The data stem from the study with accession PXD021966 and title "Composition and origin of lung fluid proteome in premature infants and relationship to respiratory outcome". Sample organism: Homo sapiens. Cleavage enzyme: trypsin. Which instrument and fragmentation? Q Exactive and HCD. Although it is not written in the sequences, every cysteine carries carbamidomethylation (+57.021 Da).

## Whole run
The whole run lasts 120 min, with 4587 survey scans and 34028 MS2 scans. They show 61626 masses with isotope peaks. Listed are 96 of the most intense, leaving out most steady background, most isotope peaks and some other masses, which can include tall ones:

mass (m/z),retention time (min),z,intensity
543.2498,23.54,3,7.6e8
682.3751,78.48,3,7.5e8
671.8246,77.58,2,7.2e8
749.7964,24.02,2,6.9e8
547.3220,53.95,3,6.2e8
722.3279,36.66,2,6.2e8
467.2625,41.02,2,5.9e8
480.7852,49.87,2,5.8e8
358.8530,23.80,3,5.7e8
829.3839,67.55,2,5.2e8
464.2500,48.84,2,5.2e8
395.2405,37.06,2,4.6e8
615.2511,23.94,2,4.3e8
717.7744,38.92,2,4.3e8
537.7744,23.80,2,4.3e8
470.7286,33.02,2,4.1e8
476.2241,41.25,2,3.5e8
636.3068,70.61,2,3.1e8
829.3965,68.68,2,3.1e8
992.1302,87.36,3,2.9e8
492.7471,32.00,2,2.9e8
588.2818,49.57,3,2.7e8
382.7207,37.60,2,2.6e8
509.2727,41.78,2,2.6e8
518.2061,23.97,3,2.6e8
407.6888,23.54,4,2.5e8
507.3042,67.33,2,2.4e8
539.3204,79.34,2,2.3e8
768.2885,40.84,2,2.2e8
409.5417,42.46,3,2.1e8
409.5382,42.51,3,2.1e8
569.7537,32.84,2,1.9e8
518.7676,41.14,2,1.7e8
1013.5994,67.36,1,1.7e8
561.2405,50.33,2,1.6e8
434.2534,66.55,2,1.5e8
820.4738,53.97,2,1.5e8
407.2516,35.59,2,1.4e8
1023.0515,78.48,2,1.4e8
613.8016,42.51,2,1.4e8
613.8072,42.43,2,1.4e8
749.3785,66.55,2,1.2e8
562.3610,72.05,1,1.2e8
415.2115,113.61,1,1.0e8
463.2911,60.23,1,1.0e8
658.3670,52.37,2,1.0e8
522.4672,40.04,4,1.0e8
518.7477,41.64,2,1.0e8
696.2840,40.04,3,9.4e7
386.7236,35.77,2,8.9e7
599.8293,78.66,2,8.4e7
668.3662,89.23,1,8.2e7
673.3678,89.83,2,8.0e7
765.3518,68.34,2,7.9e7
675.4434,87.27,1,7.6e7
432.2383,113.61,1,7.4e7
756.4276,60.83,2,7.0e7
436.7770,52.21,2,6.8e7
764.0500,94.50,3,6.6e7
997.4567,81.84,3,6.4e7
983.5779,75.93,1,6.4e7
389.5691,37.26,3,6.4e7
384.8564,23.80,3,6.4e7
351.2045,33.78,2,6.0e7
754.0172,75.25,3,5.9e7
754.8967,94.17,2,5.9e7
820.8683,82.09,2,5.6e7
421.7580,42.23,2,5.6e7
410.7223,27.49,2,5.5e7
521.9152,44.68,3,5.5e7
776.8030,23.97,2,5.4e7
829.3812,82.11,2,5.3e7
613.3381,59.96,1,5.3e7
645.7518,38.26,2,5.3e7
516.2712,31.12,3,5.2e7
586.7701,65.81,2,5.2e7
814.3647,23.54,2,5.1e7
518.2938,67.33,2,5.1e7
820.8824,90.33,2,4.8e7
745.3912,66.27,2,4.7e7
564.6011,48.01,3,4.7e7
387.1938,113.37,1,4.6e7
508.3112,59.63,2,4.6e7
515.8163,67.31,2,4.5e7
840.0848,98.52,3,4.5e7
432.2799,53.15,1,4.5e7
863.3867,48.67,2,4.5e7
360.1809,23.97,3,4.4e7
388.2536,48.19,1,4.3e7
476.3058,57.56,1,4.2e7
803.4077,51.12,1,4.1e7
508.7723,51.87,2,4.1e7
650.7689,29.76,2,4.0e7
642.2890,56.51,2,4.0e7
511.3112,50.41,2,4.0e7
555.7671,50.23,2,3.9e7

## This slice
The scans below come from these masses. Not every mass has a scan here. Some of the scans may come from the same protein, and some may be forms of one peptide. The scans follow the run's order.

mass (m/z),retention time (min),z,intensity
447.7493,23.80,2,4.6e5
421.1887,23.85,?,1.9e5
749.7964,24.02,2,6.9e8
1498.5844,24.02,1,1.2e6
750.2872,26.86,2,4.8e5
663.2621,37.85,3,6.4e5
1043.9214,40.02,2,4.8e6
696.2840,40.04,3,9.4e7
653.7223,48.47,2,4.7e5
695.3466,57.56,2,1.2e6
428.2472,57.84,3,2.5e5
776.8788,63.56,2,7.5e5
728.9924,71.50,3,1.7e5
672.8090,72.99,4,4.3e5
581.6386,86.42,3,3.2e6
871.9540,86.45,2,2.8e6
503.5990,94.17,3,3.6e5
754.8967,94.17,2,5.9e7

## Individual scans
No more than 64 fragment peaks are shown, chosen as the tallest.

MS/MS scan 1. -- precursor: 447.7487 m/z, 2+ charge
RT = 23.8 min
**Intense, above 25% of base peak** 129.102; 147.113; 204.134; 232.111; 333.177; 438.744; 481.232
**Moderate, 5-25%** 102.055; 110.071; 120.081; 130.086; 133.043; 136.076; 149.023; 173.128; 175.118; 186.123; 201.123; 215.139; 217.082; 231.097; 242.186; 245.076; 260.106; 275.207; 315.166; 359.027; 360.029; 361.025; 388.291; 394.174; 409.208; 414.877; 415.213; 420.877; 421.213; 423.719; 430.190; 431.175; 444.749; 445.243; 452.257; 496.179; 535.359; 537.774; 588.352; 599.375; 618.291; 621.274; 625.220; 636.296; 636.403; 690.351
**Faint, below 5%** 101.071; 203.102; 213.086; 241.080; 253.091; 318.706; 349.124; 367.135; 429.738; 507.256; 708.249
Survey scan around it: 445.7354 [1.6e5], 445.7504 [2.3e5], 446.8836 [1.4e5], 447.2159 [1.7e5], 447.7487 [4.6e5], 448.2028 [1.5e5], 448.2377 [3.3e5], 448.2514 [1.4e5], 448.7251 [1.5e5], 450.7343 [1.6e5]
Rank 1: EETFLKK, very high, 99%
Protein: Albumin (ALB, P02768)
Labelled peaks: 147.113 is y1 | 275.207 is y2 | 388.291 is y3 | 535.359 is y4 | 636.403 is y5 | 318.706 is y5²⁺ | 129.102 is y1-H2O | 130.086 is y1-NH3 | 241.080 is b2-H2O | 102.055 is a1 | 231.097 is a2 | 438.744 is precursor-H2O²⁺ | 120.081 is imm(F)

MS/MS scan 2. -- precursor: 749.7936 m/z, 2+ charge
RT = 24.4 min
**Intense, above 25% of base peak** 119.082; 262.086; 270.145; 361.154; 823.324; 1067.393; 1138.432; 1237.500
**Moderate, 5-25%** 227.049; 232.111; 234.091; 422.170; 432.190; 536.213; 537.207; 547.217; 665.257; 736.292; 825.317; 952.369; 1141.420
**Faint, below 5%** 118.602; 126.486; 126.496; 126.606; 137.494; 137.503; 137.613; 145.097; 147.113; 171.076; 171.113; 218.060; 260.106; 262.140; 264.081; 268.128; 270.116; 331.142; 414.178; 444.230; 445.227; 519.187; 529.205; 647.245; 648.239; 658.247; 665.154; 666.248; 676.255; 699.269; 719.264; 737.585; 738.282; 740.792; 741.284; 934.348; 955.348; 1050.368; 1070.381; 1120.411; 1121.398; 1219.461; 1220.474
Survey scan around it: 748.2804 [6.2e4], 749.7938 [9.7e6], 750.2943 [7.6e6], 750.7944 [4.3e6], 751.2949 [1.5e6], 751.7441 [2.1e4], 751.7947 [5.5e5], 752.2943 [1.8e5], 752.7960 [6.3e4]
Rank 1: TCVADESAENCDK, very high, 99%
Protein: Albumin (ALB, P02768)
Labelled peaks: 147.113 is y1 | 262.140 is y2 | 422.170 is y3 | 536.213 is y4 | 665.257 is y5 | 736.292 is y6 | 823.324 is y7 | 952.369 is y8 | 1067.393 is y9 | 1138.432 is y10 | 1237.500 is y11 | 699.269 is y12²⁺ | 262.086 is b2 | 361.154 is b3 | 432.190 is b4 | 547.217 is b5 | 676.255 is b6 | 519.187 is y4-NH3 | 647.245 is y5-H2O | 719.264 is y6-NH3 | 934.348 is y8-H2O | 1050.368 is y9-NH3 | 1120.411 is y10-H2O | 1121.398 is y10-NH3 | 1220.474 is y11-NH3 | 414.178 is b4-H2O | 529.205 is b5-H2O | 658.247 is b6-H2O | 234.091 is a2 | 740.792 is precursor-H2O²⁺ | 741.284 is precursor-NH3²⁺ | 171.113 is internal VA | 232.111 is internal CV-CO | 260.106 is internal CV | 331.142 is internal CVA

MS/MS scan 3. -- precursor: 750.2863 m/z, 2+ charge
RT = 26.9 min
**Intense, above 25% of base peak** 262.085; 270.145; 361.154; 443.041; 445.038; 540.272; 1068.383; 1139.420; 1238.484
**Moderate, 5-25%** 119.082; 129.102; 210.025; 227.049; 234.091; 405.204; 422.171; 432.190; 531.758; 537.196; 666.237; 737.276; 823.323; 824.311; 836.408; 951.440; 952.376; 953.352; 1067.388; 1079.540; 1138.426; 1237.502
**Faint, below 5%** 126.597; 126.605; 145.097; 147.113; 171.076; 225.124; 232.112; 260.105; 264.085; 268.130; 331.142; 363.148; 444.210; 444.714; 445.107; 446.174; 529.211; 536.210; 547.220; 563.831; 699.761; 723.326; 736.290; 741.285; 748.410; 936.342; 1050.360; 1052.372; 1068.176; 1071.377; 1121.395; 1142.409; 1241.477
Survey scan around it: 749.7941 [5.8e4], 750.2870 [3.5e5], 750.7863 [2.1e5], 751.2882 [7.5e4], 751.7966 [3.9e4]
Against scan 2, this peptide measures about 0.99 Da heavier. Shared peaks include scan 2's b2, b3, b4, b5, y1 and y3. Moved by the same mass: that scan's y4 to 537.196, y5 to 666.237, y6 to 737.276, y7 to 824.311, y8 to 953.352.
Rank 1: TCVADESAEN(deam)CDK, very high, 99%
Protein: Albumin (ALB, P02768)
Labelled peaks: 147.113 is y1 | 422.171 is y3 | 537.196 is y4 | 666.237 is y5 | 737.276 is y6 | 824.311 is y7 | 953.352 is y8 | 1068.383 is y9 | 1139.420 is y10 | 1238.484 is y11 | 699.761 is y12²⁺ | 262.085 is b2 | 361.154 is b3 | 432.190 is b4 | 547.220 is b5 | 129.102 is y1-H2O | 1050.360 is y9-H2O | 1121.395 is y10-H2O | 529.211 is b5-H2O | 234.091 is a2 | 741.285 is precursor-H2O²⁺ | 232.112 is internal CV-CO | 260.105 is internal CV | 331.142 is internal CVA

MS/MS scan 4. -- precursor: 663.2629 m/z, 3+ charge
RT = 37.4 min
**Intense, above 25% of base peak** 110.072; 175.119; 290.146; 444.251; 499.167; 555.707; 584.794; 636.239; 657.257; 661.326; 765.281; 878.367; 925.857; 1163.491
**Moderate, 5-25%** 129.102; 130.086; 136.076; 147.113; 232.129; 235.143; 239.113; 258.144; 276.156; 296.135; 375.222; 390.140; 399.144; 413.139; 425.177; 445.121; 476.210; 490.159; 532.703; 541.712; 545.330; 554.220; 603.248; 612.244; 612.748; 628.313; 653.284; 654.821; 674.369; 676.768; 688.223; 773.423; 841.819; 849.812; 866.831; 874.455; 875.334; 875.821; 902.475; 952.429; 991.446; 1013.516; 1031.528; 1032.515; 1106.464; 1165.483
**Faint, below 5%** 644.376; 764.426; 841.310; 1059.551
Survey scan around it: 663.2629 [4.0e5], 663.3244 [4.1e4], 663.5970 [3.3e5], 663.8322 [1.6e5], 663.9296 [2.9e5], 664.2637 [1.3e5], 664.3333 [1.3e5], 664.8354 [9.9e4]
Rank 1: HTECCHGDLLECADDR, very high, 99%
Protein: Albumin (ALB, P02768)
Labelled peaks: 175.119 is y1 | 290.146 is y2 | 476.210 is y4 | 636.239 is y5 | 765.281 is y6 | 878.367 is y7 | 991.446 is y8 | 1106.464 is y9 | 1163.491 is y10 | 875.334 is y14²⁺ | 925.857 is y15²⁺ | 239.113 is b2 | 688.223 is b5 | 413.139 is b6²⁺ | 499.167 is b8²⁺ | 555.707 is b9²⁺ | 612.244 is b10²⁺ | 676.768 is b11²⁺ | 849.812 is b14²⁺ | 866.831 is y14-NH3²⁺ | 490.159 is b8-H2O²⁺ | 603.248 is b10-H2O²⁺ | 657.257 is precursor-H2O³⁺ | 110.072 is imm(H) | 612.748 is b10²⁺ M+1

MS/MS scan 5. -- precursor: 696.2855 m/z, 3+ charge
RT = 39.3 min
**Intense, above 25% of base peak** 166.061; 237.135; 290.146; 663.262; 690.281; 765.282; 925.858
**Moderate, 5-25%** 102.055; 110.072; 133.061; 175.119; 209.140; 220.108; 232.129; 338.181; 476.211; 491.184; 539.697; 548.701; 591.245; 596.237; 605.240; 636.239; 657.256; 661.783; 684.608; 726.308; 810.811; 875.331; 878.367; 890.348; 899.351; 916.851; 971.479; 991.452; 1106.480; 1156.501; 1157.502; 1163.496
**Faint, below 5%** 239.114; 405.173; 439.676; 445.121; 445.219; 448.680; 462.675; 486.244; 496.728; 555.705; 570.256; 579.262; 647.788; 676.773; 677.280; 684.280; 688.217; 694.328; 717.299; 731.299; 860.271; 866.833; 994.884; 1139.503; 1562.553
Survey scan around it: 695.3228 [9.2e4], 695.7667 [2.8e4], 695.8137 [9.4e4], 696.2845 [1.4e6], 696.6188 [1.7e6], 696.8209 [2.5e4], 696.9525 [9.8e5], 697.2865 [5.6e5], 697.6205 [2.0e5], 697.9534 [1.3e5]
Against scan 4, the neutral mass is about 99.07 Da heavier. Shared peaks include that scan's y5, y6, y7, y8, y9, y10, y14²⁺ and y15²⁺. Shifted by that mass, divided by the ion's charge: that scan's b2 to 338.181 (b3 here), b6²⁺ to 462.675 (b7²⁺ here), b8²⁺ to 548.701 (b9²⁺ here), b9²⁺ to 605.240 (b10²⁺ here), b10²⁺ to 661.783 (b11²⁺ here).
Rank 1: VHTECCHGDLLECADDR, very high, 99%
Protein: Albumin (ALB, P02768)
Labelled peaks: 175.119 is y1 | 290.146 is y2 | 405.173 is y3 | 476.211 is y4 | 636.239 is y5 | 765.282 is y6 | 878.367 is y7 | 991.452 is y8 | 1106.480 is y9 | 1163.496 is y10 | 810.811 is y13²⁺ | 875.331 is y14²⁺ | 925.858 is y15²⁺ | 663.262 is y16³⁺ | 237.135 is b2 | 338.181 is b3 | 462.675 is b7²⁺ | 491.184 is b8²⁺ | 548.701 is b9²⁺ | 605.240 is b10²⁺ | 661.783 is b11²⁺ | 726.308 is b12²⁺ | 899.351 is b15²⁺ | 916.851 is y15-H2O²⁺ | 539.697 is b9-H2O²⁺ | 596.237 is b10-H2O²⁺ | 717.299 is b12-H2O²⁺ | 890.348 is b15-H2O²⁺ | 209.140 is a2 | 690.281 is precursor-H2O³⁺ | 239.114 is internal HT | 102.055 is imm(E) | 110.072 is imm(H)

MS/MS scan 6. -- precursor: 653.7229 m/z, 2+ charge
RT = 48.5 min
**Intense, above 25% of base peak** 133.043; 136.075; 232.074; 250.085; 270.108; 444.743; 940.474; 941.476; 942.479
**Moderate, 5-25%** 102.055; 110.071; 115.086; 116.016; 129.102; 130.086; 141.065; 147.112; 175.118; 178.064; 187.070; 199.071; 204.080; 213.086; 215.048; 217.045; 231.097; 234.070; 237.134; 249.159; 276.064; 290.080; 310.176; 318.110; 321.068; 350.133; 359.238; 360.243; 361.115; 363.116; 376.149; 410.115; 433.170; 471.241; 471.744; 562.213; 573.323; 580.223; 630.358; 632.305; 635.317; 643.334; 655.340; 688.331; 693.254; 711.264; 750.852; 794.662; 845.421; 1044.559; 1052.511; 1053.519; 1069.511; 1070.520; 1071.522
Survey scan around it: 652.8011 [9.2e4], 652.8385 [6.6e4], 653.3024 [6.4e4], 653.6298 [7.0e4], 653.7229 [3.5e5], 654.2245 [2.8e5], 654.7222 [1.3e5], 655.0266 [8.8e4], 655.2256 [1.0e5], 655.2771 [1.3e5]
Rank 1: ETYGEMADCCA, high, 95%
Protein: Albumin (ALB, P02768)
Labelled peaks: 250.085 is y2 | 410.115 is y3 | 231.097 is b2 | 580.223 is b5 | 711.264 is b6 | 232.074 is y2-H2O | 213.086 is b2-H2O | 376.149 is b3-H2O | 433.170 is b4-H2O | 562.213 is b5-H2O | 693.254 is b6-H2O | 102.055 is a1 | 133.043 is imm(C(cam)) | 136.075 is imm(Y)

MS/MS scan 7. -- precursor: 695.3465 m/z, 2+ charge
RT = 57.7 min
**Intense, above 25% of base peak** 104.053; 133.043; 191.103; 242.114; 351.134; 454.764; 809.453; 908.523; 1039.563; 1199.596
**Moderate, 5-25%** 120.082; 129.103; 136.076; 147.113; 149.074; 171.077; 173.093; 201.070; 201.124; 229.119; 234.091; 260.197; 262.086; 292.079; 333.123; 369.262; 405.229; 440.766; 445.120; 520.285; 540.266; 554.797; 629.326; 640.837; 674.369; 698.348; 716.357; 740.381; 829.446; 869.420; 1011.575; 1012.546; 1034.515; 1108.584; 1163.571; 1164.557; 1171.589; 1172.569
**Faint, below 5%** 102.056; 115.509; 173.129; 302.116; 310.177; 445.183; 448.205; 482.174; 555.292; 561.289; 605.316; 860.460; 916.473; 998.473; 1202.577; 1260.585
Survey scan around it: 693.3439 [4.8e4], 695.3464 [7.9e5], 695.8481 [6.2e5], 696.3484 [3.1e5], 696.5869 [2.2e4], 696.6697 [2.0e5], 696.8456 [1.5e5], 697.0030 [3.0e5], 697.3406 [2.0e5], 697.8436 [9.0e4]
Rank 1: LVRPEVDVMCTA, high, 85%; none of these, very low, 15%
Protein: Albumin (ALB, P02768)
Labelled peaks: 191.103 is y2 | 351.134 is y3 | 482.174 is y4 | 369.262 is b3 | 809.453 is b7 | 405.229 is b7²⁺ | 908.523 is b8 | 454.764 is b8²⁺ | 1039.563 is b9 | 520.285 is b9²⁺ | 1199.596 is b10 | 173.093 is y2-H2O | 333.123 is y3-H2O | 201.124 is internal EV-CO | 229.119 is internal EV | 234.091 is internal CT-CO | 262.086 is internal CT | 292.079 is internal MC | 540.266 is internal PEVDV | 102.056 is imm(E) | 104.053 is imm(M) | 133.043 is imm(C(cam))

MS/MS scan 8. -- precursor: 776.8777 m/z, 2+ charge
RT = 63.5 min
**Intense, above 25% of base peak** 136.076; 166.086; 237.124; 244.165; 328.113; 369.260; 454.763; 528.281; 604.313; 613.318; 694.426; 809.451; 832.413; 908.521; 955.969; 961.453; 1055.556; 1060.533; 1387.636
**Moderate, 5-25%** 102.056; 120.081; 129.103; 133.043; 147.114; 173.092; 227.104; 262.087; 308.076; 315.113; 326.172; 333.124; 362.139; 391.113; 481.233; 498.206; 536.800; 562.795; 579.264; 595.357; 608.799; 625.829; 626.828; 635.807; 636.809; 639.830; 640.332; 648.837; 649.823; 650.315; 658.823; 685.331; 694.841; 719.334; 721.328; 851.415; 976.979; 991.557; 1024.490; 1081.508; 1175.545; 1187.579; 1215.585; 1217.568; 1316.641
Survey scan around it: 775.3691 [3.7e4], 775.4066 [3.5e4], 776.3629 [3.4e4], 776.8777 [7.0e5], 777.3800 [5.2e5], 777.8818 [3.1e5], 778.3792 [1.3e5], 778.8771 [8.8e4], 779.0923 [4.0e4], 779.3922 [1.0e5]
Against scan 7, this peptide measures about 163.06 Da heavier. The peaks in common include scan 7's b3, b7, b8 and b8²⁺.
Rank 1: LVRPEVDVM(ox)CTAF, very high, 99%
Protein: Albumin (ALB, P02768)
Labelled peaks: 166.086 is y1 | 237.124 is y2 | 498.206 is y4 | 369.260 is b3 | 595.357 is b5 | 694.426 is b6 | 809.451 is b7 | 908.521 is b8 | 454.763 is b8²⁺ | 1055.556 is b9 | 528.281 is b9²⁺ | 1215.585 is b10 | 1316.641 is b11 | 658.823 is b11²⁺ | 991.557 is b9-CH4SO | 649.823 is b11-H2O²⁺ | 650.315 is b11-NH3²⁺ | 685.331 is b12-H2O²⁺ | 173.092 is internal TA | 227.104 is internal PE | 262.087 is internal CT | 308.076 is internal M(ox)C | 315.113 is internal CTA-H2O | 326.172 is internal PEV | 333.124 is internal CTA | 362.139 is internal DVM(ox) | 102.056 is imm(E) | 120.081 is imm(F) | 133.043 is imm(C(cam))

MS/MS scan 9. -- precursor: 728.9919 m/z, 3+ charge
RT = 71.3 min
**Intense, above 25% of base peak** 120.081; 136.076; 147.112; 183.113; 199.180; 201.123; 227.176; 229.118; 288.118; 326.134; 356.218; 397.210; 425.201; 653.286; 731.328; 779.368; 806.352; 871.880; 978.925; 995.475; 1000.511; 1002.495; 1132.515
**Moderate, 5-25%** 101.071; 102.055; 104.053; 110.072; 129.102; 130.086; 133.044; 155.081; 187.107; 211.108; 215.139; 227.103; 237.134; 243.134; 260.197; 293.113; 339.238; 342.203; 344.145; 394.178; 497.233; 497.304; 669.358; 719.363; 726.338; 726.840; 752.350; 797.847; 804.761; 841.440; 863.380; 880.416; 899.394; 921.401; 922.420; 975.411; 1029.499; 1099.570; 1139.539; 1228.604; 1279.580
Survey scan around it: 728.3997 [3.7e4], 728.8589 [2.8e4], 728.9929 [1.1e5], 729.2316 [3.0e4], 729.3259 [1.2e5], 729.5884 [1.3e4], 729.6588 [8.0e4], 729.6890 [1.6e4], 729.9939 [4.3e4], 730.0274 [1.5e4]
Rank 1: EVDVMCTAFHDNEETFLK, very high, 99%
Protein: Albumin (ALB, P02768)
Labelled peaks: 147.112 is y1 | 260.197 is y2 | 995.475 is y8 | 1132.515 is y9 | 1279.580 is y10 | 726.338 is y12²⁺ | 806.352 is y13²⁺ | 871.880 is y14²⁺ | 921.401 is y15²⁺ | 978.925 is y16²⁺ | 229.118 is b2 | 344.145 is b3 | 129.102 is y1-H2O | 130.086 is y1-NH3 | 797.847 is y13-NH3²⁺ | 863.380 is y14-NH3²⁺ | 211.108 is b2-H2O | 326.134 is b3-H2O | 425.201 is b4-H2O | 102.055 is a1 | 201.123 is a2 | 104.053 is imm(M) | 110.072 is imm(H) | 120.081 is imm(F) | 133.044 is imm(C(cam)) | 726.840 is y12²⁺ M+1

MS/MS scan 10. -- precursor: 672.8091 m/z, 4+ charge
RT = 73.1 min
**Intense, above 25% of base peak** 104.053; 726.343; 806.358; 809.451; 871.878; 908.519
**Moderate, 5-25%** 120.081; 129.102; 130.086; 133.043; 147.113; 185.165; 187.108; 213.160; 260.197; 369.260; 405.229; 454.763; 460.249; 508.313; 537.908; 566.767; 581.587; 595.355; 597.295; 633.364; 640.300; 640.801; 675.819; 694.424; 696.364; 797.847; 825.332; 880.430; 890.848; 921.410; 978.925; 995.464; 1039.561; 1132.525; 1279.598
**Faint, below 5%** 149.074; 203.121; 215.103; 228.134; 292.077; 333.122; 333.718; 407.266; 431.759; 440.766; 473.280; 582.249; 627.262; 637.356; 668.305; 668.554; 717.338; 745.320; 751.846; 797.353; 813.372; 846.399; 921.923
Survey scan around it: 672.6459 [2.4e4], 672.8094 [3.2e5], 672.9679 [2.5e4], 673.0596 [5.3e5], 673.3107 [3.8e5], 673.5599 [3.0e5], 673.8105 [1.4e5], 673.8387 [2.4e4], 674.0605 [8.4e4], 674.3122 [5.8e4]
Rank 1: not identified

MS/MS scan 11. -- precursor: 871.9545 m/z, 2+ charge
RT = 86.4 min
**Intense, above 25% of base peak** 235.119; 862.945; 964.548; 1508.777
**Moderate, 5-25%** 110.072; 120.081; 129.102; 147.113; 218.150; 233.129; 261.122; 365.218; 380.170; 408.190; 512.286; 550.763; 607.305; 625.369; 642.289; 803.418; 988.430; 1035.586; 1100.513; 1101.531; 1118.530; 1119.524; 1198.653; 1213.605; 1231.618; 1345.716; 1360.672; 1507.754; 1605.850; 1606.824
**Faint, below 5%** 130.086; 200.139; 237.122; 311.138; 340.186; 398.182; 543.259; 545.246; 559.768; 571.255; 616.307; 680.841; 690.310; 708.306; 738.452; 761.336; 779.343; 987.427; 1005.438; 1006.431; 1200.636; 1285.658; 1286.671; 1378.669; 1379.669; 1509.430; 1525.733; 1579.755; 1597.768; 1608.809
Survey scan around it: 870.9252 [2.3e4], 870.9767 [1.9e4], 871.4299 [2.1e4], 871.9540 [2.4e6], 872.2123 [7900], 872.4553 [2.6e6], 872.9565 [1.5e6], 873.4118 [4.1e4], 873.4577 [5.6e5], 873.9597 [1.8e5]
Rank 1: HPYFYAPELLFFAK, very high, 99%
Protein: Albumin (ALB, P02768)
Labelled peaks: 147.113 is y1 | 218.150 is y2 | 365.218 is y3 | 512.286 is y4 | 625.369 is y5 | 738.452 is y6 | 964.548 is y8 | 1035.586 is y9 | 1198.653 is y10 | 1345.716 is y11 | 1508.777 is y12 | 1605.850 is y13 | 803.418 is y13²⁺ | 235.119 is b2 | 398.182 is b3 | 545.246 is b4 | 708.306 is b5 | 779.343 is b6 | 1005.438 is b8 | 1118.530 is b9 | 559.768 is b9²⁺ | 1231.618 is b10 | 616.307 is b10²⁺ | 1378.669 is b11 | 1525.733 is b12 | 129.102 is y1-H2O | 130.086 is y1-NH3 | 200.139 is y2-H2O | 380.170 is b3-H2O | 690.310 is b5-H2O | 761.336 is b6-H2O | 987.427 is b8-H2O | 1100.513 is b9-H2O | 550.763 is b9-H2O²⁺ | 1213.605 is b10-H2O | 607.305 is b10-H2O²⁺ | 1360.672 is b11-H2O | 680.841 is b11-H2O²⁺ | 1507.754 is b12-H2O | 862.945 is precursor-H2O²⁺ | 233.129 is internal PY-CO | 261.122 is internal PY | 311.138 is internal YF | 340.186 is internal PEL | 408.190 is internal PYF | 571.255 is internal PYFY | 642.289 is internal PYFYA | 110.072 is imm(H) | 120.081 is imm(F) | 988.430 is b8-H2O M+1 | 1119.524 is b9 M+1 | 1379.669 is b11 M+1

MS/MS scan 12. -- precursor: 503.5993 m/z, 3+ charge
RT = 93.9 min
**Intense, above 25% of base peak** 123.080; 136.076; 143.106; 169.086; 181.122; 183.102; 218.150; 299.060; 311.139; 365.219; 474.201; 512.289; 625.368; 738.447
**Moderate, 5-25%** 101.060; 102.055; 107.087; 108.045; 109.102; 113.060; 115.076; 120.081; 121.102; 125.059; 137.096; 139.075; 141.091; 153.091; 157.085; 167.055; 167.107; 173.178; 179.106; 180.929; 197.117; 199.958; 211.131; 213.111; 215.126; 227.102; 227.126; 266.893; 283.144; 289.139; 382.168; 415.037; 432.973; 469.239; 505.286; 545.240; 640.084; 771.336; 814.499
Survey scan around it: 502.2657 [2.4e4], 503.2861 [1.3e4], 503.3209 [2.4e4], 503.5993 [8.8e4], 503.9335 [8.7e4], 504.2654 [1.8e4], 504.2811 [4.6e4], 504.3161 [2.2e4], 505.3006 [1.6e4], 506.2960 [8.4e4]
Compared with scan 11, the neutral mass is about 234.12 Da lighter. Recurring here: scan 11's y2, y3, y4, y5 and y6. Shifted by that mass: scan 11's b8 to 771.336 (b6 here).
Rank 1: YFYAPELLFFAK, very high, 99%
Protein: Albumin (ALB, P02768)
Labelled peaks: 218.150 is y2 | 365.219 is y3 | 512.289 is y4 | 625.368 is y5 | 738.447 is y6 | 311.139 is b2 | 474.201 is b3 | 545.240 is b4 | 771.336 is b6 | 283.144 is a2 | 102.055 is imm(E) | 120.081 is imm(F) | 136.076 is imm(Y)

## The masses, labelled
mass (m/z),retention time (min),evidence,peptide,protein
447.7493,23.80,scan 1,EETFLKK,ALB
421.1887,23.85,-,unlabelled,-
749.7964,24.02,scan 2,TCVADESAENCDK,ALB
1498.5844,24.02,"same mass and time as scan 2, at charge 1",TCVADESAENCDK,ALB
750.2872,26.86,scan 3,TCVADESAEN(deam)CDK,ALB
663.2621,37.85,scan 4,HTECCHGDLLECADDR,ALB
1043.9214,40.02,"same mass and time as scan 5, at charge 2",VHTECCHGDLLECADDR,ALB
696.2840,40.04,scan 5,VHTECCHGDLLECADDR,ALB
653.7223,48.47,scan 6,ETYGEMADCCA,ALB
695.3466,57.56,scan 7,LVRPEVDVMCTA,ALB
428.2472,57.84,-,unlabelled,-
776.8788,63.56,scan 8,LVRPEVDVM(ox)CTAF,ALB
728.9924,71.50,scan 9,EVDVMCTAFHDNEETFLK,ALB
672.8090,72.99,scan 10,unlabelled,-
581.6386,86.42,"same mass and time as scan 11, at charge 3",HPYFYAPELLFFAK,ALB
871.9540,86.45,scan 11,HPYFYAPELLFFAK,ALB
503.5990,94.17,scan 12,YFYAPELLFFAK,ALB
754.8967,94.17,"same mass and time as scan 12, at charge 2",YFYAPELLFFAK,ALB

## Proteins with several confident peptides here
- Scans 1, 2, 3, 4, 5, 6, 7, 8, 9, 11 and 12: 10 peptides of Albumin (ALB, P02768). These scans cover residues 76-88, 106-116, 139-161, 170-183 and 265-281 of its 609 residues.